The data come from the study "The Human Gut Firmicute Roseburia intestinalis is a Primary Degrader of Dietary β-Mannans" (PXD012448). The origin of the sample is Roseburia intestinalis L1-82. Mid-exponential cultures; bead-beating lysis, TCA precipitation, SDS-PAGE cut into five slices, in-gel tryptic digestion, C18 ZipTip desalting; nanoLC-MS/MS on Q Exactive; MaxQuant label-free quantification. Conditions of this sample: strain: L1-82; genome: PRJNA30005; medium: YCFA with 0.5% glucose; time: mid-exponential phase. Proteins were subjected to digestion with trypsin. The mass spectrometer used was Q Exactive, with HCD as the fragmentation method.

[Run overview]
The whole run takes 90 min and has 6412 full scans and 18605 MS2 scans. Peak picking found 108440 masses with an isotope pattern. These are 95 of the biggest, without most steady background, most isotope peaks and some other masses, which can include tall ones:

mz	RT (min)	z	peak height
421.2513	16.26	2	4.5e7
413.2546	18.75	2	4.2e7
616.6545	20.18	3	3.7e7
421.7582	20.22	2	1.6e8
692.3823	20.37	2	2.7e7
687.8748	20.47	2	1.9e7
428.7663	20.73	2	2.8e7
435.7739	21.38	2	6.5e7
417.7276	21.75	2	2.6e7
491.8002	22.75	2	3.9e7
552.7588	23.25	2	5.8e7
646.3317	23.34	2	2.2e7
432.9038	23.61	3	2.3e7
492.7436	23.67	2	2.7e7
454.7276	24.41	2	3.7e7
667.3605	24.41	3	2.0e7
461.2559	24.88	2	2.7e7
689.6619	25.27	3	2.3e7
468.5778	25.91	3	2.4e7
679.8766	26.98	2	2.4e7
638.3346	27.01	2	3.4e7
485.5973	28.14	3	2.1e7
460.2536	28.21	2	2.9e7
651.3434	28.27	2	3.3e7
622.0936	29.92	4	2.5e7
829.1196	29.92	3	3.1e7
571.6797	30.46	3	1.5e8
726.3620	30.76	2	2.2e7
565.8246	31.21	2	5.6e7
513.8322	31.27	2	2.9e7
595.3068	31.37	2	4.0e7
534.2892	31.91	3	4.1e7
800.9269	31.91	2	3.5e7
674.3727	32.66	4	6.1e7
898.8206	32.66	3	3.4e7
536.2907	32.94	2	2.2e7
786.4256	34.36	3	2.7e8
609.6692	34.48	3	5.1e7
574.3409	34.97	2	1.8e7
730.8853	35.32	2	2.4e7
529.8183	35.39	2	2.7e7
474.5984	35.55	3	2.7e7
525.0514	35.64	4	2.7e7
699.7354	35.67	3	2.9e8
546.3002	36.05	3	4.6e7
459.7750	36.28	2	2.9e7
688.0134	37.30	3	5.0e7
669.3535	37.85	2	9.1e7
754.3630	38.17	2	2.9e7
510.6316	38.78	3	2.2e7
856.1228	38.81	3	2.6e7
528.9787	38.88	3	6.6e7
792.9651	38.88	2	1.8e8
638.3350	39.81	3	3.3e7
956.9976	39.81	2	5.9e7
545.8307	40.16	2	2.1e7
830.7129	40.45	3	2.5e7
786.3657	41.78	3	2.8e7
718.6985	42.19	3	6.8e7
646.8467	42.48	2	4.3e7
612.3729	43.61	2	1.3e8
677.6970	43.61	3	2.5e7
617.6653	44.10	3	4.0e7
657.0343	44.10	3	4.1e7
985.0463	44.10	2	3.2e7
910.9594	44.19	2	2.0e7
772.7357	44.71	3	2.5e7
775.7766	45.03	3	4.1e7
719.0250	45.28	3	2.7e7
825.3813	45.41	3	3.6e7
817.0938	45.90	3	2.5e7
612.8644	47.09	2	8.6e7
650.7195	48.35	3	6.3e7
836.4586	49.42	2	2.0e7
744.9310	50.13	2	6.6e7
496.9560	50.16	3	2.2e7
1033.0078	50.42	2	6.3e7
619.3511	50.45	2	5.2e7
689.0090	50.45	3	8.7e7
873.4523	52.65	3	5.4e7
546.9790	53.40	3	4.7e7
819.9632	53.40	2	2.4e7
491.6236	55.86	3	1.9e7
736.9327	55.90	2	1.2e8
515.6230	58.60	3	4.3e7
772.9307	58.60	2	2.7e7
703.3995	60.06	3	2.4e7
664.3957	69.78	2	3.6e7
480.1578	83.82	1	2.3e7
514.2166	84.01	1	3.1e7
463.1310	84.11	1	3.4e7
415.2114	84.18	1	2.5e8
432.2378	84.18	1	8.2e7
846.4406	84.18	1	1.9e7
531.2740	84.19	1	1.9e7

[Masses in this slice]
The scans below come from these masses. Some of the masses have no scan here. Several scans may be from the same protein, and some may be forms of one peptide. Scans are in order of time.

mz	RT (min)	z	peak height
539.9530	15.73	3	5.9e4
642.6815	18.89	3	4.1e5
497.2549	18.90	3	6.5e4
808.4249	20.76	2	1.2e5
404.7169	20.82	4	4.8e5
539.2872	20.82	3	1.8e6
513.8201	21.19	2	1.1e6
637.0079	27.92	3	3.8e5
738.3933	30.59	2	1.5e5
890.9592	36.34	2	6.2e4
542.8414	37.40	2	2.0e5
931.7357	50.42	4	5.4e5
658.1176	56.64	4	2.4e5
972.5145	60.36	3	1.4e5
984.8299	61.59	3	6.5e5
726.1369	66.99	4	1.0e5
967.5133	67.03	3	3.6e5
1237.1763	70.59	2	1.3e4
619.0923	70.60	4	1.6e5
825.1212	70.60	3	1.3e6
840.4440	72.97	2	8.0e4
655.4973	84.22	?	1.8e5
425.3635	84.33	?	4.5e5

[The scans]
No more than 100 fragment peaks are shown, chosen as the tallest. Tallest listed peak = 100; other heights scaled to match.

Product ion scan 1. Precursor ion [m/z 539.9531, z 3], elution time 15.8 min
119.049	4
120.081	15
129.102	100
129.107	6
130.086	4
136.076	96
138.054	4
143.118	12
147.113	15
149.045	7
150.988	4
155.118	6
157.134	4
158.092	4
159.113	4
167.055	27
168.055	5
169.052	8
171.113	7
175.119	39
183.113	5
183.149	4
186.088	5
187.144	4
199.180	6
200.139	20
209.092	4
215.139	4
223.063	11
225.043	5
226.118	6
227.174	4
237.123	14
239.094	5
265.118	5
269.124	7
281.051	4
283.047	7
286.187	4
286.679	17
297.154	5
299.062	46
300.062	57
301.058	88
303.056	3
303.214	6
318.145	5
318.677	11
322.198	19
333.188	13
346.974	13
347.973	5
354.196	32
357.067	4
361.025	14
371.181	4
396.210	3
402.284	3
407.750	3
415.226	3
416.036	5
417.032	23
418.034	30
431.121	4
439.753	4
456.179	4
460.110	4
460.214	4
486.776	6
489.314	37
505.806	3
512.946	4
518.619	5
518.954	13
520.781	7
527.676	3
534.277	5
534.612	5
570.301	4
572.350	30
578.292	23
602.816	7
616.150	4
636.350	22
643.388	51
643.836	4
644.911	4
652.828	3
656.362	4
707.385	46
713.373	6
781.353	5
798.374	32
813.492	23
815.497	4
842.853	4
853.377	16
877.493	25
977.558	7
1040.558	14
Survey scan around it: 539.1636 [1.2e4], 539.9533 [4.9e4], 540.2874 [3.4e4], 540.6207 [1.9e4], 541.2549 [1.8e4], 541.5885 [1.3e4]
Peptide call: KNATYYGIAM(ox)SVKR (confident, 99%)
Source protein: L-lactate dehydrogenase (ldh, C7G5K2)
Labelled peaks: {"175.119": "y1", "303.214": "y2", "402.284": "y3", "489.314": "y4", "636.350": "y5", "318.677": "y5(2+)", "707.385": "y6", "354.196": "y6(2+)", "877.493": "y8", "1040.558": "y9", "520.781": "y9(2+)", "415.226": "b4", "578.292": "b5", "371.181": "b6(2+)", "798.374": "b7", "158.092": "y1-NH3", "572.350": "y5-CH4SO", "286.679": "y5-CH4SO(2+)", "643.388": "y6-CH4SO", "322.198": "y6-CH4SO(2+)", "813.492": "y8-CH4SO", "643.836": "y11-H2O(2+)", "226.118": "b2-NH3", "297.154": "b3-NH3", "781.353": "b7-NH3", "286.187": "a3", "518.619": "precursor-CH4SO(3+)", "534.277": "precursor-NH3(3+)", "136.076": "imm. Y", "534.612": "precursor-NH3(3+) iso1"}

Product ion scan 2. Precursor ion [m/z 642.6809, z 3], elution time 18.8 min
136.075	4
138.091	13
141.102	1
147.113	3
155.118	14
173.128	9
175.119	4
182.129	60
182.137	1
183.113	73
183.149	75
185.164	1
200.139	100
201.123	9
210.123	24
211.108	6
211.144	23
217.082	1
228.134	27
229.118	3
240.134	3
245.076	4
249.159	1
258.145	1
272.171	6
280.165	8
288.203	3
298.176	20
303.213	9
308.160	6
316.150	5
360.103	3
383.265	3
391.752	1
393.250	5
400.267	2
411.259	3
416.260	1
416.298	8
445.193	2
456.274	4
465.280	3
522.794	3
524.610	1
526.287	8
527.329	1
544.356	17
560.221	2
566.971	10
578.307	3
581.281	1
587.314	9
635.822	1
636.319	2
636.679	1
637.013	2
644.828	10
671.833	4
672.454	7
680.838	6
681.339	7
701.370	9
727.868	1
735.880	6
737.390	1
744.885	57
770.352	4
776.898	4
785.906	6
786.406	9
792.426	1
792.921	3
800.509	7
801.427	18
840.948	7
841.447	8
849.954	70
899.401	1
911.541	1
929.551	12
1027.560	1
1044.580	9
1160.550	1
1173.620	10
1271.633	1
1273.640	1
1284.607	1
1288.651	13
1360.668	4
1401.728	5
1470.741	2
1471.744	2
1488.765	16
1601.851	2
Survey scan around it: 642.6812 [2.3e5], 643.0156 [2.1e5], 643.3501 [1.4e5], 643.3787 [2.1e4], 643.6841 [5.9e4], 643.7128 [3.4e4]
Peptide call: QVPISLDEDEQKQLRK (confident, 99%)
Source protein: L-lactate dehydrogenase (ldh, C7G5K2)
Labelled peaks: {"147.113": "y1", "303.213": "y2", "416.298": "y3", "544.356": "y4", "672.454": "y5", "800.509": "y6", "929.551": "y7", "465.280": "y7(2+)", "1044.580": "y8", "522.794": "y8(2+)", "1173.620": "y9", "587.314": "y9(2+)", "1288.651": "y10", "644.828": "y10(2+)", "1401.728": "y11", "701.370": "y11(2+)", "1488.765": "y12", "744.885": "y12(2+)", "1601.851": "y13", "801.427": "y13(2+)", "849.954": "y14(2+)", "566.971": "y14(3+)", "228.134": "b2", "527.329": "y4-NH3", "911.541": "y7-H2O", "456.274": "y7-H2O(2+)", "1027.560": "y8-NH3", "578.307": "y9-H2O(2+)", "1271.633": "y10-NH3", "635.822": "y10-H2O(2+)", "636.319": "y10-NH3(2+)", "1470.741": "y12-H2O", "1471.744": "y12-NH3", "735.880": "y12-H2O(2+)", "792.426": "y13-H2O(2+)", "792.921": "y13-NH3(2+)", "840.948": "y14-H2O(2+)", "841.447": "y14-NH3(2+)", "210.123": "b2-H2O", "211.108": "b2-NH3", "308.160": "b3-NH3", "200.139": "a2", "636.679": "precursor-H2O(3+)", "173.128": "IS-CO internal", "183.113": "IS-H2O internal", "183.149": "PI-CO internal", "201.123": "IS internal", "211.144": "PI internal", "217.082": "DE-CO internal", "229.118": "LD internal", "245.076": "DE internal", "280.165": "PIS-H2O internal", "298.176": "PIS internal", "316.150": "SLD internal", "360.103": "DED internal", "411.259": "PISL internal", "445.193": "SLDE internal", "526.287": "PISLD internal", "637.013": "precursor-H2O(3+) iso1"}

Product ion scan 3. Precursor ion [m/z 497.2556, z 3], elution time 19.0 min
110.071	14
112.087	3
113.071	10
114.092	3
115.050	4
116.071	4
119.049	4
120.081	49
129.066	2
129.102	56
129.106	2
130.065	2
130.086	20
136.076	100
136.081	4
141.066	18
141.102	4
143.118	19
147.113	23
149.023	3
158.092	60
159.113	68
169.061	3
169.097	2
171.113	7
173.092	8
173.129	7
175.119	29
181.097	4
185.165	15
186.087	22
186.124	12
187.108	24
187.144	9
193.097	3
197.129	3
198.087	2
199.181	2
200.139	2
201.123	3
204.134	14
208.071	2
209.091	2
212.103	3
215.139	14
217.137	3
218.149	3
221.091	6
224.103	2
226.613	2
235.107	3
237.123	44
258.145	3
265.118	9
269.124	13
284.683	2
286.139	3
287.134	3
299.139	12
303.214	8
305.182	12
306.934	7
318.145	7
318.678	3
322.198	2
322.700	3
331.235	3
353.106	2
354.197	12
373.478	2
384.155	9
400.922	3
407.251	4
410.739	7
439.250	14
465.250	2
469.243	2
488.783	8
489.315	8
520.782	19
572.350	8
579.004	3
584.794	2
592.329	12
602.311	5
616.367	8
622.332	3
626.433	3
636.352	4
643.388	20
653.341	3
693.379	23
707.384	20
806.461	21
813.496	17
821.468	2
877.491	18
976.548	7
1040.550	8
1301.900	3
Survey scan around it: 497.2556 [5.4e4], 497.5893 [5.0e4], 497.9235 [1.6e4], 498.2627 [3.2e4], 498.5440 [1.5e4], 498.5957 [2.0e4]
Against scan 1, this peptide measures about 128.09 Da lighter. Recurring here: that scan's y4, y5, y5(2+), y6, y6(2+), y8, y9 and y9(2+). Moved by the same mass: that scan's b4 to 287.134 (b3 here).
Peptide call: NATYYGIAM(ox)SVKR (confident, 99%)
Source protein: L-lactate dehydrogenase (ldh, C7G5K2)
Labelled peaks: {"175.119": "y1", "303.214": "y2", "489.315": "y4", "636.352": "y5", "318.678": "y5(2+)", "707.384": "y6", "354.197": "y6(2+)", "410.739": "y7(2+)", "877.491": "y8", "439.250": "y8(2+)", "1040.550": "y9", "520.782": "y9(2+)", "602.311": "y10(2+)", "186.087": "b2", "287.134": "b3", "572.350": "y5-CH4SO", "643.388": "y6-CH4SO", "322.198": "y6-CH4SO(2+)", "813.496": "y8-CH4SO", "407.251": "y8-CH4SO(2+)", "488.783": "y9-CH4SO(2+)", "169.061": "b2-NH3", "269.124": "b3-H2O", "158.092": "a2", "384.155": "YYG internal", "112.087": "imm. R-NH3", "136.076": "imm. Y"}

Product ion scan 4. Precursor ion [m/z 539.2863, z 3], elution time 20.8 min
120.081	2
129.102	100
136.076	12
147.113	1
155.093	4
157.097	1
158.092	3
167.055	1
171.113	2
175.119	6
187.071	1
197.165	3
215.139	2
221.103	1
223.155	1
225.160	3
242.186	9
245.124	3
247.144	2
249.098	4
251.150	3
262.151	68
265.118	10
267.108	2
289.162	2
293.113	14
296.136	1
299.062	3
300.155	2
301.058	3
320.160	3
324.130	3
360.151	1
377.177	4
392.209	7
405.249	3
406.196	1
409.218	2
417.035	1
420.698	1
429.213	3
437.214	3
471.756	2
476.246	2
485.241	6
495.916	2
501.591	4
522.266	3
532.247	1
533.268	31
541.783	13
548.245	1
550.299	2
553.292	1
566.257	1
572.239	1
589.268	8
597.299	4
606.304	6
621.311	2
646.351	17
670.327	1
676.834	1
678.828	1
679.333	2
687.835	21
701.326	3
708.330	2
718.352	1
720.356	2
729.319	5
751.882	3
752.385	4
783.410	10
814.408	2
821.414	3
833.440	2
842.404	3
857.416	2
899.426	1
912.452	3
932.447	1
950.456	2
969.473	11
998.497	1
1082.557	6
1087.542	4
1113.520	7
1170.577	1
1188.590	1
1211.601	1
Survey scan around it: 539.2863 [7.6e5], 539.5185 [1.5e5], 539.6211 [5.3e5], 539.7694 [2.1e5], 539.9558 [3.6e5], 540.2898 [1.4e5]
Peptide call: LKYELGEHLGVDSR (confident, 99%)
Source protein: L-lactate dehydrogenase (ldh, C7G5K2)
Labelled peaks: {"175.119": "y1", "262.151": "y2", "377.177": "y3", "476.246": "y4", "533.268": "y5", "646.351": "y6", "783.410": "y7", "392.209": "y7(2+)", "912.452": "y8", "969.473": "y9", "485.241": "y9(2+)", "1082.557": "y10", "541.783": "y10(2+)", "1211.601": "y11", "606.304": "y11(2+)", "687.835": "y12(2+)", "751.882": "y13(2+)", "501.591": "y13(3+)", "242.186": "b2", "405.249": "b3", "833.440": "b7", "158.092": "y1-NH3", "245.124": "y2-NH3", "360.151": "y3-NH3", "597.299": "y11-H2O(2+)", "678.828": "y12-H2O(2+)", "225.160": "b2-NH3", "129.102": "GV-CO internal", "157.097": "GV internal", "171.113": "LG internal", "187.071": "GE internal", "223.155": "HL-CO internal", "249.098": "EH-H2O internal", "251.150": "HL internal", "265.118": "YE-CO internal", "267.108": "EH internal", "293.113": "YE internal", "300.155": "ELG internal", "324.130": "GEH internal", "406.196": "YEL internal", "437.214": "LGEH internal", "136.076": "imm. Y", "679.333": "y12-H2O(2+) iso1", "752.385": "y13(2+) iso1"}

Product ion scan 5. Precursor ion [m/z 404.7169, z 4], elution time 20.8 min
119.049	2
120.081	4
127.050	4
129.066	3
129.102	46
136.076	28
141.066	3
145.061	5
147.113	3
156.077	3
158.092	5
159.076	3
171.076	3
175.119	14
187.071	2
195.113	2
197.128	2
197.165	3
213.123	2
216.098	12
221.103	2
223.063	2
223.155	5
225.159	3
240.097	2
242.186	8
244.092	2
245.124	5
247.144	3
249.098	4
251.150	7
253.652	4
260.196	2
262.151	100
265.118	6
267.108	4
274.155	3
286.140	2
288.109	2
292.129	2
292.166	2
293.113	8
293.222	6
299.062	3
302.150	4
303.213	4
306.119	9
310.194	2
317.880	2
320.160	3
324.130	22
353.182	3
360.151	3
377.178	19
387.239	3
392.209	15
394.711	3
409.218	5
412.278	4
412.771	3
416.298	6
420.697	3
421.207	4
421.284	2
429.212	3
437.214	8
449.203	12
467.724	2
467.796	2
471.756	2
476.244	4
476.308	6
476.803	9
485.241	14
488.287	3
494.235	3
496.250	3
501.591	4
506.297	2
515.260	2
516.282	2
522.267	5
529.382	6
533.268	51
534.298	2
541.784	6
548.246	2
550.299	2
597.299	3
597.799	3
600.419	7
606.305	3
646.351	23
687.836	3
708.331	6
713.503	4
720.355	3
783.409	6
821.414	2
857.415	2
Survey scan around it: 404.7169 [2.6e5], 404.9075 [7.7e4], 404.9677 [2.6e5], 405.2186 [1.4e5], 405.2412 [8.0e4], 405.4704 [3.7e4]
Same neutral mass as scan 4, in a different charge state and at about the same time. Recurring here: scan 4's y6, y7, y7(2+), y9(2+), y10(2+), y11(2+), y12(2+) and y13(3+).
Peptide call: LKYELGEHLGVDSR (confident, 99%)
Source protein: L-lactate dehydrogenase (ldh, C7G5K2)
Labelled peaks: {"175.119": "y1", "262.151": "y2", "377.178": "y3", "476.244": "y4", "533.268": "y5", "646.351": "y6", "783.409": "y7", "392.209": "y7(2+)", "485.241": "y9(2+)", "541.784": "y10(2+)", "606.305": "y11(2+)", "687.836": "y12(2+)", "501.591": "y13(3+)", "242.186": "b2", "158.092": "y1-NH3", "245.124": "y2-NH3", "360.151": "y3-NH3", "515.260": "y5-H2O", "597.299": "y11-H2O(2+)", "225.159": "b2-NH3", "387.239": "b3-H2O", "516.282": "b4-H2O", "159.076": "GE-CO internal", "187.071": "GE internal", "223.155": "HL-CO internal", "249.098": "EH-H2O internal", "251.150": "HL internal", "265.118": "YE-CO internal", "267.108": "EH internal", "292.166": "KY internal", "293.113": "YE internal", "306.119": "GEH-H2O internal", "324.130": "GEH internal", "421.207": "KYE internal", "437.214": "LGEH internal", "136.076": "imm. Y", "597.799": "y11-H2O(2+) iso1"}

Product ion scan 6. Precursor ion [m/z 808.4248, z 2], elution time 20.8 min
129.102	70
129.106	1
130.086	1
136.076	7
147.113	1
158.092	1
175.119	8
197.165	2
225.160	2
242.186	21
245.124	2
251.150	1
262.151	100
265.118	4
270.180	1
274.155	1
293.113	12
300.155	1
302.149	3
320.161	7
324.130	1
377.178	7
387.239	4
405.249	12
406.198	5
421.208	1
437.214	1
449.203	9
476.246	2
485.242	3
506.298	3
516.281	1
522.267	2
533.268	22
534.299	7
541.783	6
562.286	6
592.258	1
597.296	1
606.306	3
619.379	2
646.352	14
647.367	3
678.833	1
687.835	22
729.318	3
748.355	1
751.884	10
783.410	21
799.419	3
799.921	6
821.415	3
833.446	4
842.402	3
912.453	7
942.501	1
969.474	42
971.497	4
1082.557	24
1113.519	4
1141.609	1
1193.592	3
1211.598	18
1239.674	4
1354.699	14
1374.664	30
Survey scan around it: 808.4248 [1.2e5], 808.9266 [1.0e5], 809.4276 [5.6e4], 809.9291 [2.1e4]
The same neutral mass as scan 4, at another charge and at about the same time. Shared peaks include scan 4's y9, y9(2+), y10, y10(2+), y11, y11(2+), y12(2+) and y13(2+).
Peptide call: LKYELGEHLGVDSR (confident, 99%)
Source protein: L-lactate dehydrogenase (ldh, C7G5K2)
Labelled peaks: {"175.119": "y1", "262.151": "y2", "377.178": "y3", "476.246": "y4", "533.268": "y5", "646.352": "y6", "783.410": "y7", "912.453": "y8", "969.474": "y9", "485.242": "y9(2+)", "1082.557": "y10", "541.783": "y10(2+)", "1211.598": "y11", "606.306": "y11(2+)", "1374.664": "y12", "687.835": "y12(2+)", "751.884": "y13(2+)", "242.186": "b2", "405.249": "b3", "833.446": "b7", "1239.674": "b11", "1354.699": "b12", "158.092": "y1-NH3", "245.124": "y2-NH3", "1193.592": "y11-H2O", "597.296": "y11-H2O(2+)", "678.833": "y12-H2O(2+)", "225.160": "b2-NH3", "387.239": "b3-H2O", "516.281": "b4-H2O", "562.286": "b10-NH3(2+)", "799.419": "precursor-H2O(2+)", "251.150": "HL internal", "265.118": "YE-CO internal", "270.180": "LGV internal", "293.113": "YE internal", "300.155": "ELG internal", "324.130": "GEH internal", "406.198": "YEL internal", "421.208": "KYE internal", "437.214": "LGEH internal", "136.076": "imm. Y", "799.921": "precursor-H2O(2+) iso1"}

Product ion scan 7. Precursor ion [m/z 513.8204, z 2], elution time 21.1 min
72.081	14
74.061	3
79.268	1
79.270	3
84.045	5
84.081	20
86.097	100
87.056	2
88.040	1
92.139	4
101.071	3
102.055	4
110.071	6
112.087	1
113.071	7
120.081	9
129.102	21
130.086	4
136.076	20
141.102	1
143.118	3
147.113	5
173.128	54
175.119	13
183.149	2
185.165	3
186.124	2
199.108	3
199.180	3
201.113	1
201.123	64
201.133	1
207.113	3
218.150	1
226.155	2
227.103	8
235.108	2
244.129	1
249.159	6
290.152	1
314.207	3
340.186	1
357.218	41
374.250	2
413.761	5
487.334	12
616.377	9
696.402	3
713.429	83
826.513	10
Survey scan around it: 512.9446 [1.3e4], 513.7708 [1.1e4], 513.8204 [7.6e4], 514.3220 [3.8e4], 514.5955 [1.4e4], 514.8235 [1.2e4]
Peptide call: SIIPEIAKR (confident, 99%)
Source protein: L-lactate dehydrogenase (ldh, C7G5K2)
Labelled peaks: {"175.119": "y1", "374.250": "y3", "487.334": "y4", "616.377": "y5", "713.429": "y6", "357.218": "y6(2+)", "826.513": "y7", "413.761": "y7(2+)", "201.123": "b2", "314.207": "b3", "696.402": "y6-NH3", "173.128": "a2", "199.108": "PE-CO internal", "227.103": "PE internal", "340.186": "IPE internal", "84.045": "imm. E-H2O", "84.081": "imm. K-NH3", "86.097": "imm. L/I", "102.055": "imm. E", "112.087": "imm. R-NH3"}

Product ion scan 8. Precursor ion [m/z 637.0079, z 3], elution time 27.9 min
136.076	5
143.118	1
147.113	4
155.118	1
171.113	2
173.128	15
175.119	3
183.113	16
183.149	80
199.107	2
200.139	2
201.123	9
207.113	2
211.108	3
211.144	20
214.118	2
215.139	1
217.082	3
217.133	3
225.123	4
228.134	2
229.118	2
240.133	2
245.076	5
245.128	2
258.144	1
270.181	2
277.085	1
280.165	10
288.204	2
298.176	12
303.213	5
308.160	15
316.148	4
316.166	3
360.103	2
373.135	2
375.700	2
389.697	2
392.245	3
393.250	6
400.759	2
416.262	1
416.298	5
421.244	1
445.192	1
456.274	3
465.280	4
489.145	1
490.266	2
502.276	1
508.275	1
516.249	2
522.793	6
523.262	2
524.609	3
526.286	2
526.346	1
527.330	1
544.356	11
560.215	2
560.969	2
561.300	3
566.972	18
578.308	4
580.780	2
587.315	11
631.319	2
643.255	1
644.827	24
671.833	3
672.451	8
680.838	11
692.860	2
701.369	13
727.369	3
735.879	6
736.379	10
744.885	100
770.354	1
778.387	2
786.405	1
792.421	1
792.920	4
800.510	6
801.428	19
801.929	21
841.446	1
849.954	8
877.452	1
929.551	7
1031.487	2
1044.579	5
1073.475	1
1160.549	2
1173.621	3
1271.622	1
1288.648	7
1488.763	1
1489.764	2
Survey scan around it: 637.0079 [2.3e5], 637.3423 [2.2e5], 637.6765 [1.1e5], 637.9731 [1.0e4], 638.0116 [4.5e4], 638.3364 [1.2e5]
Against scan 2, the neutral mass is about 17.02 Da lighter. Recurring here: scan 2's y10, y10(2+), y11(2+), y12, y12(2+), y13(2+), y14(2+) and y14(3+).
Peptide call: (pyro)-QVPISLDEDEQKQLRK (confident, 99%)
Source protein: L-lactate dehydrogenase (ldh, C7G5K2)
Labelled peaks: {"147.113": "y1", "303.213": "y2", "416.298": "y3", "544.356": "y4", "672.451": "y5", "800.510": "y6", "400.759": "y6(2+)", "929.551": "y7", "465.280": "y7(2+)", "1044.579": "y8", "522.793": "y8(2+)", "1173.621": "y9", "587.315": "y9(2+)", "1288.648": "y10", "644.827": "y10(2+)", "701.369": "y11(2+)", "1488.763": "y12", "744.885": "y12(2+)", "801.428": "y13(2+)", "849.954": "y14(2+)", "566.972": "y14(3+)", "211.108": "b2", "308.160": "b3", "421.244": "b4", "508.275": "b5", "200.139": "y3-NH3(2+)", "526.346": "y4-H2O", "527.330": "y4-NH3", "392.245": "y6-NH3(2+)", "456.274": "y7-H2O(2+)", "578.308": "y9-H2O(2+)", "1271.622": "y10-NH3", "692.860": "y11-NH3(2+)", "735.879": "y12-H2O(2+)", "792.421": "y13-H2O(2+)", "792.920": "y13-NH3(2+)", "841.446": "y14-NH3(2+)", "490.266": "b5-H2O", "183.113": "a2", "280.165": "a3", "393.250": "a4", "173.128": "IS-CO internal", "183.149": "PI-CO internal", "201.123": "IS internal", "211.144": "PI internal", "217.082": "DE-CO internal", "229.118": "LD internal", "245.076": "DE internal", "298.176": "PIS internal", "316.148": "SLD internal", "360.103": "DED internal", "373.135": "DEQ internal", "445.192": "SLDE internal", "489.145": "DEDE internal", "526.286": "PISLD internal", "736.379": "y12-H2O(2+) iso1", "801.929": "y13(2+) iso1", "1489.764": "y12 iso1"}

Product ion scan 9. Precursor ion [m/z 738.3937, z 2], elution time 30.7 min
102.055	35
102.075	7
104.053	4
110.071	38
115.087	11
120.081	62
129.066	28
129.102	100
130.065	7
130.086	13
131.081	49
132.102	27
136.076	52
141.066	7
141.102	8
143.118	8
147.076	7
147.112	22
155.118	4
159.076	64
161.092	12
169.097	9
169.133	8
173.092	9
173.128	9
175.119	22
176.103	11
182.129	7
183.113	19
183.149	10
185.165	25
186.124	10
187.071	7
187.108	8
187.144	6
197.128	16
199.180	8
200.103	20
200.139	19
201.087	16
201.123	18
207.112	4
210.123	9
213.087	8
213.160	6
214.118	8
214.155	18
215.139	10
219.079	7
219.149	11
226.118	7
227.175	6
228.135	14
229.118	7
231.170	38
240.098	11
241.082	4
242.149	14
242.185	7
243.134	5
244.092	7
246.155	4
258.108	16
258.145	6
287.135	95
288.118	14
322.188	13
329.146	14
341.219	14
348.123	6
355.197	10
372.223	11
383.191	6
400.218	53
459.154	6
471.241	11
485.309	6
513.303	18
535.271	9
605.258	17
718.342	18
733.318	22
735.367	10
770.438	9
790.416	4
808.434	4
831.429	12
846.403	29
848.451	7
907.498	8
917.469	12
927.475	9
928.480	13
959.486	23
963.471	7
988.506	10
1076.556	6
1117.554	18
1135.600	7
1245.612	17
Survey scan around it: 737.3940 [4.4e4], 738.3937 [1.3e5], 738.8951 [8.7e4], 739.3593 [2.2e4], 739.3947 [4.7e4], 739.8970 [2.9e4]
Peptide call: SAQILKEM(ox)AEQVL (confident, 99%)
Source protein: L-lactate dehydrogenase (ldh, C7G5K2)
Labelled peaks: {"132.102": "y1", "231.170": "y2", "963.471": "y8", "1076.556": "y9", "159.076": "b2", "287.135": "b3", "400.218": "b4", "513.303": "b5", "770.438": "b7", "917.469": "b8", "988.506": "b9", "1117.554": "b10", "1245.612": "b11", "213.160": "y2-H2O", "341.219": "y3-H2O", "471.241": "y4-NH3", "141.066": "b2-H2O", "383.191": "b4-NH3", "131.081": "a2", "372.223": "a4", "485.309": "a5", "329.146": "AEQ internal", "348.123": "EM(ox)A internal", "102.055": "imm. E", "104.053": "imm. M"}

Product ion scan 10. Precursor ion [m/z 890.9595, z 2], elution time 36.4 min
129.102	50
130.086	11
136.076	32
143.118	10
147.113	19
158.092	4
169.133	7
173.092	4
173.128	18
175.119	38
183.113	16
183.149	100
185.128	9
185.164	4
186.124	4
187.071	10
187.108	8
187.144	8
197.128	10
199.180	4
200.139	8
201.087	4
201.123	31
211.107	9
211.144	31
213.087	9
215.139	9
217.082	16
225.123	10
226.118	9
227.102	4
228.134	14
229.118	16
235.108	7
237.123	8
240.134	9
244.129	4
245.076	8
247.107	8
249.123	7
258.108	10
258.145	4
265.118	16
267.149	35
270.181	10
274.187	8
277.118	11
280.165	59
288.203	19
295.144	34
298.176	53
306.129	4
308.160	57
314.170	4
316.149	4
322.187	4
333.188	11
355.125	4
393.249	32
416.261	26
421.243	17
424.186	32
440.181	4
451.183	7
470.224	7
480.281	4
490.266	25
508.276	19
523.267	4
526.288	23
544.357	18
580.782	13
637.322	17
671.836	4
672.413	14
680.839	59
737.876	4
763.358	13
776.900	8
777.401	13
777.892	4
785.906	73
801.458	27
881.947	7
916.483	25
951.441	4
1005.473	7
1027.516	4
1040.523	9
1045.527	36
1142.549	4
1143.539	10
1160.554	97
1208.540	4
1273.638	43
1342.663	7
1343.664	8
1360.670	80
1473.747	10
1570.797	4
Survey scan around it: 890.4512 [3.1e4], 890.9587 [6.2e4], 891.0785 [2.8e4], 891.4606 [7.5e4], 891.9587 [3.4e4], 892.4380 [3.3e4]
Relative to scan 8, this peptide measures about 128.10 Da lighter. Shared peaks include scan 8's b2, b3, b4 and b5. Shifted by that mass: that scan's y2 to 175.119 (y1 here), y3 to 288.203 (y2 here), y4 to 416.261 (y3 here), y5 to 544.357 (y4 here), y6 to 672.413 (y5 here).
Peptide call: (pyro)-QVPISLDEDEQKQLR (confident, 99%)
Source protein: L-lactate dehydrogenase (ldh, C7G5K2)
Labelled peaks: {"175.119": "y1", "288.203": "y2", "416.261": "y3", "544.357": "y4", "672.413": "y5", "801.458": "y6", "916.483": "y7", "1045.527": "y8", "523.267": "y8(2+)", "1160.554": "y9", "580.782": "y9(2+)", "1273.638": "y10", "637.322": "y10(2+)", "1360.670": "y11", "680.839": "y11(2+)", "1473.747": "y12", "1570.797": "y13", "785.906": "y13(2+)", "211.107": "b2", "308.160": "b3", "421.243": "b4", "508.276": "b5", "158.092": "y1-NH3", "1027.516": "y8-H2O", "1142.549": "y9-H2O", "1342.663": "y11-H2O", "671.836": "y11-H2O(2+)", "776.900": "y13-H2O(2+)", "490.266": "b5-H2O", "183.113": "a2", "280.165": "a3", "393.249": "a4", "480.281": "a5", "881.947": "precursor-H2O(2+)", "169.133": "VP-CO internal", "173.128": "IS-CO internal", "183.149": "PI-CO internal", "197.128": "VP internal", "201.123": "IS internal", "211.144": "PI internal", "217.082": "DE-CO internal", "229.118": "LD internal", "245.076": "DE internal", "258.108": "EQ internal", "298.176": "PIS internal", "316.149": "SLD internal", "526.288": "PISLD internal", "777.401": "y13-H2O(2+) iso1", "1343.664": "y11-H2O iso1"}

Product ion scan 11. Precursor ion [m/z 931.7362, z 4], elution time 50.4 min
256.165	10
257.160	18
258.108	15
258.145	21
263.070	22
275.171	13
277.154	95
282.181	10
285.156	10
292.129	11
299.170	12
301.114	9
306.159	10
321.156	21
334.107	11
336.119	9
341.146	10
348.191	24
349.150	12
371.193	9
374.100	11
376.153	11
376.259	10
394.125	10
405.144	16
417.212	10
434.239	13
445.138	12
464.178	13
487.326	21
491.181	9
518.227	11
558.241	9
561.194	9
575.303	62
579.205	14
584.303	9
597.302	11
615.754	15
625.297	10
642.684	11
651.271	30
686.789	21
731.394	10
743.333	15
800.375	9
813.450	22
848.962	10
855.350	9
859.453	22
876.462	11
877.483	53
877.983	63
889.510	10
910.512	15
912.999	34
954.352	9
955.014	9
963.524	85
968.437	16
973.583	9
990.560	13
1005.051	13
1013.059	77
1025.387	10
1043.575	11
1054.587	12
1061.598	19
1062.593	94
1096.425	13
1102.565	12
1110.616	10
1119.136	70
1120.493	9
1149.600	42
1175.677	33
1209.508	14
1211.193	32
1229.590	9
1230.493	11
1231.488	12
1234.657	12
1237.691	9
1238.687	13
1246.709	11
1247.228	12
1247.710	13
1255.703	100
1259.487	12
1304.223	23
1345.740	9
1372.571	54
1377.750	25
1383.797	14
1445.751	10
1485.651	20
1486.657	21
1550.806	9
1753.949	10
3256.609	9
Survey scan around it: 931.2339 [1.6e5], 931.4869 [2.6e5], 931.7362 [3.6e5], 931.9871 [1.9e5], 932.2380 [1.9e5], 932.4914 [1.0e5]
Peptide call: IYAGGYDDIM(ox)DAAIIVVTAGANQKPGETRLDLVQK picked at isotope +2 (confident, 99%)
Source protein: L-lactate dehydrogenase (ldh, C7G5K2)
Labelled peaks: {"275.171": "y2", "487.326": "y4", "1255.703": "y11", "1383.797": "y12", "813.450": "y14(2+)", "848.962": "y15(2+)", "1753.949": "y16", "877.483": "y16(2+)", "912.999": "y17(2+)", "963.524": "y18(2+)", "642.684": "y18(3+)", "1013.059": "y19(2+)", "1062.593": "y20(2+)", "1119.136": "y21(2+)", "1175.677": "y22(2+)", "1211.193": "y23(2+)", "1246.709": "y24(2+)", "1304.223": "y25(2+)", "1377.750": "y26(2+)", "277.154": "b2", "348.191": "b3", "625.297": "b6", "855.350": "b8", "968.437": "b9", "1230.493": "b11", "1372.571": "b13", "1485.651": "b14", "257.160": "y2-H2O", "258.145": "y2-NH3", "1237.691": "y11-H2O", "1238.687": "y11-NH3", "955.014": "y18-NH3(2+)", "1110.616": "y21-NH3(2+)", "1345.740": "y26-CH4SO(2+)", "597.302": "a6", "256.165": "AAI internal", "258.108": "DAA internal", "263.070": "M(ox)D internal", "292.129": "YAG internal", "334.107": "M(ox)DA internal", "336.119": "GYD internal", "349.150": "YAGG internal", "371.193": "DAAI internal", "376.153": "DIM(ox) internal", "394.125": "YDD internal", "405.144": "M(ox)DAA internal", "491.181": "DDIM(ox) internal", "877.983": "y16(2+) iso1", "1231.488": "b11 iso1", "1486.657": "b14 iso1"}

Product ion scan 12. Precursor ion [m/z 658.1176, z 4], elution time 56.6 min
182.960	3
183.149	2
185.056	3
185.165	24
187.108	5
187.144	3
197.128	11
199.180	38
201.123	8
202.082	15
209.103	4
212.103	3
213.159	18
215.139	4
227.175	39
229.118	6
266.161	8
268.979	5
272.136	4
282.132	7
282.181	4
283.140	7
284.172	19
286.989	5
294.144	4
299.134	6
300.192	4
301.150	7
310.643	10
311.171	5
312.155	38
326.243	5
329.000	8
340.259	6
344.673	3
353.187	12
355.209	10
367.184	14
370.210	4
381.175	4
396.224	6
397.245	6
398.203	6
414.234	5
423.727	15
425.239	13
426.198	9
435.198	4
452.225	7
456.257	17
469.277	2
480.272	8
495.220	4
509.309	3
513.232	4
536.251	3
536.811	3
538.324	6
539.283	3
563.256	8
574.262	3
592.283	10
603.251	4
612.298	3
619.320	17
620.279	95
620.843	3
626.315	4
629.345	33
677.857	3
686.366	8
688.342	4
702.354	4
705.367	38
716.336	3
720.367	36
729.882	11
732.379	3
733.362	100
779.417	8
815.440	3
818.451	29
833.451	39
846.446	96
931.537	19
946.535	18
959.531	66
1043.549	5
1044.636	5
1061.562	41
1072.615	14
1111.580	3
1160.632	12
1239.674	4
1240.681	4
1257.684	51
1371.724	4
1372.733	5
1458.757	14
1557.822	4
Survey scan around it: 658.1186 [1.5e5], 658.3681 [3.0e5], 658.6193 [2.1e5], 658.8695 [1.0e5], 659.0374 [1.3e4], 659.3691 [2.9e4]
Peptide call: RDYQGILLIVSNPVDILTYTAHK (confident, 99%)
Source protein: L-lactate dehydrogenase (ldh, C7G5K2)
Labelled peaks: {"284.172": "y2", "355.209": "y3", "456.257": "y4", "619.320": "y5", "720.367": "y6", "833.451": "y7", "946.535": "y8", "1061.562": "y9", "1160.632": "y10", "1257.684": "y11", "629.345": "y11(2+)", "1371.724": "y12", "686.366": "y12(2+)", "1458.757": "y13", "729.882": "y13(2+)", "1557.822": "y14", "779.417": "y14(2+)", "272.136": "b2", "435.198": "b3", "563.256": "b4", "282.132": "b4(2+)", "620.279": "b5", "310.643": "b5(2+)", "733.362": "b6", "367.184": "b6(2+)", "846.446": "b7", "423.727": "b7(2+)", "959.531": "b8", "480.272": "b8(2+)", "1072.615": "b9", "536.811": "b9(2+)", "266.161": "y2-H2O", "702.354": "y6-H2O", "815.440": "y7-H2O", "1043.549": "y9-H2O", "1239.674": "y11-H2O", "677.857": "y12-NH3(2+)", "603.251": "b5-NH3", "716.336": "b6-NH3", "592.283": "a5", "705.367": "a6", "818.451": "a7", "931.537": "a8", "185.165": "IV-CO internal", "187.108": "VS internal", "187.144": "LT-CO internal", "197.128": "PV internal", "199.180": "IL-CO internal", "201.123": "DI-CO internal", "202.082": "SN internal", "209.103": "AH internal", "212.103": "NP internal", "213.159": "IV internal", "215.139": "LT internal", "227.175": "IL internal", "229.118": "DI internal", "282.181": "IVS-H2O internal", "283.140": "VSN-H2O internal", "299.134": "SNP internal", "300.192": "IVS internal", "301.150": "VSN internal", "311.171": "NPV internal", "312.155": "PVD internal", "326.243": "LIV internal", "340.259": "ILL internal", "398.203": "VSNP internal", "414.234": "IVSN internal", "425.239": "PVDI internal", "426.198": "NPVD internal", "538.324": "PVDIL internal", "1240.681": "y11-H2O iso1", "1372.733": "y12 iso1"}

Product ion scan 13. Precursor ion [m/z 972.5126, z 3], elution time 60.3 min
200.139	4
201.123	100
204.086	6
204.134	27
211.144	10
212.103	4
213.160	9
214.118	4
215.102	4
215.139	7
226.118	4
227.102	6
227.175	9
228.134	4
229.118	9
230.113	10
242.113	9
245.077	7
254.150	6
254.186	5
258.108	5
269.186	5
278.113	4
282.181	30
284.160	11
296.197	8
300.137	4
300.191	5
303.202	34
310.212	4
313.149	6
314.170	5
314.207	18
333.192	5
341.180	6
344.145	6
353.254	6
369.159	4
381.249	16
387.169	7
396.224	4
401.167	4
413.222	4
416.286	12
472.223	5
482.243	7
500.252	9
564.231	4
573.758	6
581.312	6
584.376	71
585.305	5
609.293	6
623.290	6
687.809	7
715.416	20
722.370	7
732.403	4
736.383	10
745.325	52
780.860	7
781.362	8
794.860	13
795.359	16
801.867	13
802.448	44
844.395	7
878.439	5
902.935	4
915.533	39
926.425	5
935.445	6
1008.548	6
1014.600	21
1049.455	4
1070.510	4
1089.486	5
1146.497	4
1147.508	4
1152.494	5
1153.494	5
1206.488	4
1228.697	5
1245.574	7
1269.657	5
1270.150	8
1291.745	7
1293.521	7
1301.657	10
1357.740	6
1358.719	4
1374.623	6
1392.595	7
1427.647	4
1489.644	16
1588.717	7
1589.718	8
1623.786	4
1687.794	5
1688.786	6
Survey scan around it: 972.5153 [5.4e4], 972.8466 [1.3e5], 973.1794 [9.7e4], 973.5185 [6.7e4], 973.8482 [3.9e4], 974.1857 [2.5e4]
Peptide call: SILPVSGMIHGM(ox)YGVEDVVLSMPAIVGK (tentative, 45%) / SILPVSGM(ox)IHGMYGVEDVVLSMPAIVGK (tentative, 40%)
The doubt is over which residue is modified.
Source protein: L-lactate dehydrogenase (ldh, C7G5K2)
Labelled peaks, taking the likeliest candidate: {"204.134": "y2", "303.202": "y3", "416.286": "y4", "584.376": "y6", "715.416": "y7", "802.448": "y8", "915.533": "y9", "1014.600": "y10", "1228.697": "y12", "1357.740": "y13", "1301.657": "y25(2+)", "201.123": "b2", "314.207": "b3", "1269.657": "y25-CH4SO(2+)", "296.197": "b3-H2O", "211.144": "LP internal", "213.160": "VL internal", "215.102": "DV internal", "227.175": "IL internal", "229.118": "VE internal", "245.077": "ED internal", "282.181": "PAI internal", "284.160": "PVS internal", "300.137": "MPA internal", "300.191": "VLS internal", "310.212": "LPV internal", "314.170": "DVV internal", "341.180": "PVSG internal", "344.145": "VED internal", "381.249": "PAIV internal", "387.169": "SMPA internal", "401.167": "GVED internal", "413.222": "MPAI internal", "472.223": "PVSGM internal", "585.305": "PVSGMI internal", "1270.150": "y25-CH4SO(2+) iso1"}

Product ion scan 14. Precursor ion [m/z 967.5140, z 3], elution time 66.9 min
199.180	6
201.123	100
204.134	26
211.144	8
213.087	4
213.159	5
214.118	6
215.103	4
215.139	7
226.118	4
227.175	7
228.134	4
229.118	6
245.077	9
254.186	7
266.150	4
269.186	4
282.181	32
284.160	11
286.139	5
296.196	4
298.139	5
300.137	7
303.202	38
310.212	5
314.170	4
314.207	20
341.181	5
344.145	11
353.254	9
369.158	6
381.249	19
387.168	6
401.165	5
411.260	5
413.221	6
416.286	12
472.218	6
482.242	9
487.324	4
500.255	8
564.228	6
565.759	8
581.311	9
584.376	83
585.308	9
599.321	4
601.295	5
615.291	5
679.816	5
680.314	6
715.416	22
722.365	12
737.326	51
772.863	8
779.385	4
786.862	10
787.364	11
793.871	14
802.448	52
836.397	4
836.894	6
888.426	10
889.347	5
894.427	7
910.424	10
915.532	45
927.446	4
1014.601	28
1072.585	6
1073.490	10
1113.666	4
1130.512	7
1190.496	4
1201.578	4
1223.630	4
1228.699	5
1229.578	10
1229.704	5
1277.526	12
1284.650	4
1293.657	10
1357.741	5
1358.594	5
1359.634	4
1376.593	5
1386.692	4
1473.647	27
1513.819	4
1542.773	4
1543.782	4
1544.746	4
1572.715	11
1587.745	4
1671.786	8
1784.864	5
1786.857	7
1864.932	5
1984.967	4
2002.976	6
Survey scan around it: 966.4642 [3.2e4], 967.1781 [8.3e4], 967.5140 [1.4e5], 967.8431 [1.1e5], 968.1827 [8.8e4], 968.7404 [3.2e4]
Peptide call: SILPVSGMIHGMYGVEDVVLSMPAIVGK picked at isotope +1 (confident, 99%)
Source protein: L-lactate dehydrogenase (ldh, C7G5K2)
Labelled peaks: {"204.134": "y2", "303.202": "y3", "416.286": "y4", "487.324": "y5", "584.376": "y6", "715.416": "y7", "802.448": "y8", "915.532": "y9", "1014.601": "y10", "1113.666": "y11", "1228.699": "y12", "1357.741": "y13", "1513.819": "y15", "1293.657": "y25(2+)", "201.123": "b2", "314.207": "b3", "411.260": "b4", "1223.630": "b12", "1386.692": "b13", "722.365": "b14(2+)", "1542.773": "b15", "1786.857": "b17", "1984.967": "b19", "1284.650": "y25-H2O(2+)", "296.196": "b3-H2O", "199.180": "IL-CO internal", "211.144": "LP internal", "213.159": "VL internal", "215.103": "DV internal", "227.175": "IL internal", "229.118": "VE internal", "245.077": "ED internal", "266.150": "PVS-H2O internal", "282.181": "PAI internal", "284.160": "PVS internal", "286.139": "GVE internal", "300.137": "MPA internal", "310.212": "LPV internal", "314.170": "DVV internal", "341.181": "PVSG internal", "344.145": "VED internal", "381.249": "PAIV internal", "387.168": "SMPA internal", "401.165": "GVED internal", "413.221": "MPAI internal", "472.218": "PVSGM internal", "585.308": "PVSGMI internal", "1229.704": "y12 iso1", "1543.782": "b15 iso1"}

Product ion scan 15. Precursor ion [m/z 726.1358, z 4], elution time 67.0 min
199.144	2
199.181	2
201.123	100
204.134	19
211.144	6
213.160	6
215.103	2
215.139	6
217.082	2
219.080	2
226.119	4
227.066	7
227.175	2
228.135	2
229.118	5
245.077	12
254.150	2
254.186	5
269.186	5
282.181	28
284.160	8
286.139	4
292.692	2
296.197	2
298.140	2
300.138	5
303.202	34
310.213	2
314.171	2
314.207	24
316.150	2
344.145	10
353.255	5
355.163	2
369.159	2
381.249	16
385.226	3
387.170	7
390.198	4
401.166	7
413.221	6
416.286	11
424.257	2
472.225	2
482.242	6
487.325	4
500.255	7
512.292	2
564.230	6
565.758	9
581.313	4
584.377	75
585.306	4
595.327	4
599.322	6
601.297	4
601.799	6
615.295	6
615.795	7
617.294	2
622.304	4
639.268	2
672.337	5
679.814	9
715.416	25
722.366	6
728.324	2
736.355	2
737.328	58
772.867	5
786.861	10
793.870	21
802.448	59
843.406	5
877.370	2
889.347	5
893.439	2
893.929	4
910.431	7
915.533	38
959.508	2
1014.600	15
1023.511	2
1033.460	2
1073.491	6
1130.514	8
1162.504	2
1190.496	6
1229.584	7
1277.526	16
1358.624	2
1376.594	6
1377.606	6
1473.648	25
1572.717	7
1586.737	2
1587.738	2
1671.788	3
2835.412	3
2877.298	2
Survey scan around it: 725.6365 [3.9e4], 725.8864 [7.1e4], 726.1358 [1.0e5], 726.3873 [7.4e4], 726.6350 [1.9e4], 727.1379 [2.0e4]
Peptide call: SILPVSGMIHGMYGVEDVVLSMPAIVGK picked at isotope +2 (fairly confident, 90%)
Source protein: L-lactate dehydrogenase (ldh, C7G5K2)
Labelled peaks: {"204.134": "y2", "303.202": "y3", "416.286": "y4", "487.325": "y5", "584.377": "y6", "292.692": "y6(2+)", "715.416": "y7", "802.448": "y8", "915.533": "y9", "1014.600": "y10", "201.123": "b2", "314.207": "b3", "722.366": "b14(2+)", "893.929": "b17(2+)", "296.197": "b3-H2O", "199.144": "VV internal", "199.181": "IL-CO internal", "211.144": "LP internal", "213.160": "VL internal", "215.103": "DV internal", "217.082": "ED-CO internal", "219.080": "SM internal", "227.066": "ED-H2O internal", "227.175": "IL internal", "229.118": "VE internal", "245.077": "ED internal", "282.181": "PAI internal", "284.160": "PVS internal", "286.139": "GVE internal", "300.138": "MPA internal", "310.213": "LPV internal", "314.171": "DVV internal", "344.145": "VED internal", "381.249": "PAIV internal", "387.170": "SMPA internal", "401.166": "GVED internal", "413.221": "MPAI internal", "472.225": "PVSGM internal", "585.306": "PVSGMI internal"}

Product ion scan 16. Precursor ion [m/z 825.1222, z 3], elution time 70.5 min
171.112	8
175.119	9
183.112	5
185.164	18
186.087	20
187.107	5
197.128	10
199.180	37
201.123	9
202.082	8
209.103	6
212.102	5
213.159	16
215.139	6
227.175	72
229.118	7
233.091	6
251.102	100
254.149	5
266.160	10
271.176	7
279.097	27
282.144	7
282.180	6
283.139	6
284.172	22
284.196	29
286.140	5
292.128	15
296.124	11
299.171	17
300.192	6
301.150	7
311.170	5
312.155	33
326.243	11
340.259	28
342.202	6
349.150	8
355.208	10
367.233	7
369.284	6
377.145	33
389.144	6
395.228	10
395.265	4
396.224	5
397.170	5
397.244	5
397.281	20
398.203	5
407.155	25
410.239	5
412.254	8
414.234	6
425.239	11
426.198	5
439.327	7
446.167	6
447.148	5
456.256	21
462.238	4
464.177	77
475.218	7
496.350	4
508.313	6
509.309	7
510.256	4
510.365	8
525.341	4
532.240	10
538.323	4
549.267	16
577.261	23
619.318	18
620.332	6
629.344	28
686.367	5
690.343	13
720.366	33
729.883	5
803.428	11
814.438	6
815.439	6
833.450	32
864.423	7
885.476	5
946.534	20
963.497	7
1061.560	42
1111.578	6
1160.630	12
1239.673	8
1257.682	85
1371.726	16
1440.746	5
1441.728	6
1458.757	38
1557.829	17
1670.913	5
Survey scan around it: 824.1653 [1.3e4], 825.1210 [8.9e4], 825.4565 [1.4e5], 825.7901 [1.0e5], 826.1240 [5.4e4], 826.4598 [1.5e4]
Compared with scan 12, this peptide measures about 156.10 Da lighter. Shared peaks include scan 12's y10, y11, y11(2+), y12, y12(2+), y13, y13(2+) and y14. Moved by the same mass: that scan's b3 to 279.097 (b2 here), b4 to 407.155 (b3 here), b5 to 464.177 (b4 here), b6 to 577.261 (b5 here), b7 to 690.343 (b6 here).
Peptide call: DYQGILLIVSNPVDILTYTAHK (confident, 99%)
Source protein: L-lactate dehydrogenase (ldh, C7G5K2)
Labelled peaks: {"284.172": "y2", "355.208": "y3", "456.256": "y4", "619.318": "y5", "720.366": "y6", "833.450": "y7", "946.534": "y8", "1061.560": "y9", "1160.630": "y10", "1257.682": "y11", "629.344": "y11(2+)", "1371.726": "y12", "686.367": "y12(2+)", "1458.757": "y13", "729.883": "y13(2+)", "1557.829": "y14", "1670.913": "y15", "279.097": "b2", "407.155": "b3", "464.177": "b4", "577.261": "b5", "690.343": "b6", "803.428": "b7", "266.160": "y2-H2O", "815.439": "y7-H2O", "1239.673": "y11-H2O", "1440.746": "y13-H2O", "1441.728": "y13-NH3", "389.144": "b3-H2O", "446.167": "b4-H2O", "447.148": "b4-NH3", "251.102": "a2", "549.267": "a5", "171.112": "GI internal", "185.164": "IV-CO internal", "186.087": "QG internal", "187.107": "VS internal", "197.128": "PV internal", "199.180": "IL-CO internal", "201.123": "DI-CO internal", "202.082": "SN internal", "209.103": "AH internal", "212.102": "NP internal", "213.159": "IV internal", "215.139": "LT internal", "227.175": "IL internal", "229.118": "DI internal", "282.180": "IVS-H2O internal", "283.139": "VSN-H2O internal", "284.196": "GIL internal", "292.128": "YQ internal", "299.171": "QGI internal", "300.192": "IVS internal", "301.150": "VSN internal", "311.170": "NPV internal", "312.155": "PVD internal", "326.243": "LIV internal", "340.259": "ILL internal", "342.202": "DIL internal", "349.150": "YQG internal", "397.281": "GILL internal", "398.203": "VSNP internal", "412.254": "QGIL internal", "414.234": "IVSN internal", "425.239": "PVDI internal", "426.198": "NPVD internal", "439.327": "LLIV internal", "462.238": "YQGI internal", "538.323": "PVDIL internal"}

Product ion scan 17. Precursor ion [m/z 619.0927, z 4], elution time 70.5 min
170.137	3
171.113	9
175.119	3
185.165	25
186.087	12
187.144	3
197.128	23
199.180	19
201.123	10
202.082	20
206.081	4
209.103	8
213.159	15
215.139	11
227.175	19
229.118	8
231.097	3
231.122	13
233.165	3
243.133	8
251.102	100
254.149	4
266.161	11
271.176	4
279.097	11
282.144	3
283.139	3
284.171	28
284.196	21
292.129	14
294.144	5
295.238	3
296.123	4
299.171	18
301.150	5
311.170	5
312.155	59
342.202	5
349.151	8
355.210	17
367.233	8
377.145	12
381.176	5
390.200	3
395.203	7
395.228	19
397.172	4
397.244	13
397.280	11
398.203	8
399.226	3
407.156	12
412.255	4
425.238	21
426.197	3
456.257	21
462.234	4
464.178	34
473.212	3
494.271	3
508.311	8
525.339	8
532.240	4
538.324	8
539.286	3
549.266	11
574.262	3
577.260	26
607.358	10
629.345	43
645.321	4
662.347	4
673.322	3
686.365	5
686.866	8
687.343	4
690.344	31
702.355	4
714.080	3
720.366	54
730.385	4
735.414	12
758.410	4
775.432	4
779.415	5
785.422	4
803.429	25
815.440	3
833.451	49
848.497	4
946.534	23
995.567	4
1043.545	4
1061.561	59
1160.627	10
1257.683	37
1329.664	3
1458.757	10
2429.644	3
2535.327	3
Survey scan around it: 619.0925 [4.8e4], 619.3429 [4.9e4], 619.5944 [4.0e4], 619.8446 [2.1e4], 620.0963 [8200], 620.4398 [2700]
Same neutral mass as scan 16, in a different charge state and at about the same time. The peaks in common include that scan's y7, y8, y9, y10, y11, y11(2+), y12(2+) and y13.
Peptide call: DYQGILLIVSNPVDILTYTAHK (confident, 99%)
Source protein: L-lactate dehydrogenase (ldh, C7G5K2)
Labelled peaks: {"284.171": "y2", "355.210": "y3", "456.257": "y4", "720.366": "y6", "833.451": "y7", "946.534": "y8", "1061.561": "y9", "1160.627": "y10", "1257.683": "y11", "629.345": "y11(2+)", "686.365": "y12(2+)", "1458.757": "y13", "779.415": "y14(2+)", "279.097": "b2", "407.156": "b3", "464.178": "b4", "577.260": "b5", "690.344": "b6", "803.429": "b7", "266.161": "y2-H2O", "702.355": "y6-H2O", "815.440": "y7-H2O", "1043.545": "y9-H2O", "673.322": "b6-NH3", "785.422": "b7-H2O", "251.102": "a2", "549.266": "a5", "662.347": "a6", "775.432": "a7", "171.113": "GI internal", "185.165": "IV-CO internal", "186.087": "QG internal", "187.144": "LT-CO internal", "197.128": "PV internal", "199.180": "IL-CO internal", "201.123": "DI-CO internal", "202.082": "SN internal", "209.103": "AH internal", "213.159": "IV internal", "215.139": "LT internal", "227.175": "IL internal", "229.118": "DI internal", "283.139": "VSN-H2O internal", "284.196": "GIL internal", "292.129": "YQ internal", "299.171": "QGI internal", "301.150": "VSN internal", "311.170": "NPV internal", "312.155": "PVD internal", "342.202": "DIL internal", "349.151": "YQG internal", "397.280": "GILL internal", "398.203": "VSNP internal", "412.255": "QGIL internal", "425.238": "PVDI internal", "426.197": "NPVD internal", "462.234": "YQGI internal", "473.212": "YTAH internal", "538.324": "PVDIL internal"}

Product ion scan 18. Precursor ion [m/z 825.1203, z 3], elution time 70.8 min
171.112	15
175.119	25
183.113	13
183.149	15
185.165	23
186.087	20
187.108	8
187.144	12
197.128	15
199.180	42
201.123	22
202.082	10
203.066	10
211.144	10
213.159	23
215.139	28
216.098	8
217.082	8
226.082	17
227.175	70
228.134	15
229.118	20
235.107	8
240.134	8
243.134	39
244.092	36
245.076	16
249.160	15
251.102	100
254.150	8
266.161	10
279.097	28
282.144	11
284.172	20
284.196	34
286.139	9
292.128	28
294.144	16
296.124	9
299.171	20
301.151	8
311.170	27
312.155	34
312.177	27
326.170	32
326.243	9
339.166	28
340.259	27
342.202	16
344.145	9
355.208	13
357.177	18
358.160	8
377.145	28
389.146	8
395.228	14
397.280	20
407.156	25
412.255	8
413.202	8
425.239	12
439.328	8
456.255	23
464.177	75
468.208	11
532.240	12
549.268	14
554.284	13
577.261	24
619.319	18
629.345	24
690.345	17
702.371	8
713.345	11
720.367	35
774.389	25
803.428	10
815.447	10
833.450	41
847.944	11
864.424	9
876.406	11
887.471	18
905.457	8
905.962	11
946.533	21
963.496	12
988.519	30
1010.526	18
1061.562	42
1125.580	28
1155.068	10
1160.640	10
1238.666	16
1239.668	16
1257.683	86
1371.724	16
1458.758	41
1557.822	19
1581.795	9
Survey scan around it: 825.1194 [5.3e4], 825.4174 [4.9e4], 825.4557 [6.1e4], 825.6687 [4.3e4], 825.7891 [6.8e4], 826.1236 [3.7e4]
The same neutral mass as scan 17, at another charge and at about the same time. The peaks in common include that scan's y6, y7, y8, y9, y10, y11, y11(2+) and y13.
Peptide call: DYQGILLIVSNPVDILTYTAHK (confident, 99%)
Source protein: L-lactate dehydrogenase (ldh, C7G5K2)
Labelled peaks: {"284.172": "y2", "355.208": "y3", "456.255": "y4", "619.319": "y5", "720.367": "y6", "833.450": "y7", "946.533": "y8", "1061.562": "y9", "1160.640": "y10", "1257.683": "y11", "629.345": "y11(2+)", "1371.724": "y12", "1458.758": "y13", "1557.822": "y14", "279.097": "b2", "407.156": "b3", "464.177": "b4", "577.261": "b5", "690.345": "b6", "803.428": "b7", "266.161": "y2-H2O", "815.447": "y7-H2O", "1239.668": "y11-H2O", "389.146": "b3-H2O", "251.102": "a2", "549.268": "a5", "284.196": "GIL internal", "299.171": "QGI internal", "301.151": "VSN internal", "311.170": "NPV internal", "312.155": "PVD internal", "326.243": "LIV internal", "340.259": "ILL internal", "342.202": "DIL internal", "397.280": "GILL internal", "412.255": "QGIL internal", "425.239": "PVDI internal", "439.328": "LLIV internal"}

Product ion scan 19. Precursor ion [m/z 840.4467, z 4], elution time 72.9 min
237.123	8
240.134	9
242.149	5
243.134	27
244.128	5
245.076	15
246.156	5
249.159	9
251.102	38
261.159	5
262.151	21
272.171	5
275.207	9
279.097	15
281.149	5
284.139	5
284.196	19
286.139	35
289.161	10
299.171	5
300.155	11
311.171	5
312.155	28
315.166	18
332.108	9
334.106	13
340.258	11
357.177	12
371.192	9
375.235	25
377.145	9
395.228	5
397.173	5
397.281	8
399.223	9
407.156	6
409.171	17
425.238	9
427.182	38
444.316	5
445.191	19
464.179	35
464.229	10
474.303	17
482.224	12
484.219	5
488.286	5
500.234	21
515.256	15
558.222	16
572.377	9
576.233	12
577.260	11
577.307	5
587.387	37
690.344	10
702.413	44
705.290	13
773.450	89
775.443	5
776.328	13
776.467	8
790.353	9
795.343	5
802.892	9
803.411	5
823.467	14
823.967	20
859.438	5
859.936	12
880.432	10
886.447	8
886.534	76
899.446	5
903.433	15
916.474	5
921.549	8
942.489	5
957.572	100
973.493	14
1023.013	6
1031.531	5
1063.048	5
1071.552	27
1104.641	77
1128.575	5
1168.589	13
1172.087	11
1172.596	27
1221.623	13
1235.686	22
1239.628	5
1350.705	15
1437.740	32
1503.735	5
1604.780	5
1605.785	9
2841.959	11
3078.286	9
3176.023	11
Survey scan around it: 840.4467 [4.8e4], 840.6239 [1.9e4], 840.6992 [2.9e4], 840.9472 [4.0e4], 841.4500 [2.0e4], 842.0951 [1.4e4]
Peptide call: DYQGILLIVSNPVDILTYTAHKLSGMPENR picked at isotope +1 (confident, 99%)
Source protein: L-lactate dehydrogenase (ldh, C7G5K2)
Labelled peaks: {"289.161": "y2", "515.256": "y4", "790.353": "y7", "903.433": "y8", "1031.531": "y9", "1168.589": "y10", "1239.628": "y11", "1503.735": "y13", "1604.780": "y14", "802.892": "y14(2+)", "859.438": "y15(2+)", "973.493": "y17(2+)", "1071.552": "y19(2+)", "1128.575": "y20(2+)", "1172.087": "y21(2+)", "1221.623": "y22(2+)", "279.097": "b2", "407.156": "b3", "464.179": "b4", "577.260": "b5", "690.344": "b6", "1063.048": "y19-NH3(2+)", "251.102": "a2", "859.936": "y15(2+) iso1", "1172.596": "y21(2+) iso1", "1605.785": "y14 iso1"}

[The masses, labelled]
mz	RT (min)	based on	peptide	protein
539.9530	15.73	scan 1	KNATYYGIAM(ox)SVKR	ldh
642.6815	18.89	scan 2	QVPISLDEDEQKQLRK	ldh
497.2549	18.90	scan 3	NATYYGIAM(ox)SVKR	ldh
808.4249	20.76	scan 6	LKYELGEHLGVDSR	ldh
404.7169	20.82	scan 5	LKYELGEHLGVDSR	ldh
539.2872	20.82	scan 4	LKYELGEHLGVDSR	ldh
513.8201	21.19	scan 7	SIIPEIAKR	ldh
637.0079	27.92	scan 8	(pyro)-QVPISLDEDEQKQLRK	ldh
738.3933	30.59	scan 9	SAQILKEM(ox)AEQVL	ldh
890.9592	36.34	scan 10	(pyro)-QVPISLDEDEQKQLR	ldh
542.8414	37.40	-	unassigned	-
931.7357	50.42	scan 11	IYAGGYDDIM(ox)DAAIIVVTAGANQKPGETRLDLVQK picked at isotope +2	ldh
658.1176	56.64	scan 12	RDYQGILLIVSNPVDILTYTAHK	ldh
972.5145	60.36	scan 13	SILPVSGMIHGM(ox)YGVEDVVLSMPAIVGK (site uncertain)	ldh
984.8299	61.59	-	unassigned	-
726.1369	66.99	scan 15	SILPVSGMIHGMYGVEDVVLSMPAIVGK picked at isotope +2	ldh
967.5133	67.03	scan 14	SILPVSGMIHGMYGVEDVVLSMPAIVGK picked at isotope +1	ldh
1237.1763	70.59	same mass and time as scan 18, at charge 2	DYQGILLIVSNPVDILTYTAHK	ldh
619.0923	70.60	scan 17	DYQGILLIVSNPVDILTYTAHK	ldh
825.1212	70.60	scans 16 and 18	DYQGILLIVSNPVDILTYTAHK	ldh
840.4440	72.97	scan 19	DYQGILLIVSNPVDILTYTAHKLSGMPENR picked at isotope +1	ldh
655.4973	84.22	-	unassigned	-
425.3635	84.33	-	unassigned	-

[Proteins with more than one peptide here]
- Scans 1, 2, 3, 4, 5, 6, 7, 8, 9, 10, 11, 12, 13, 14, 15, 16, 17, 18 and 19: 12 peptides of L-lactate dehydrogenase (ldh, C7G5K2). These scans cover residues 83-117, 124-162, 175-188, 250-263, 274-301 and 307-335 of its 335 residues.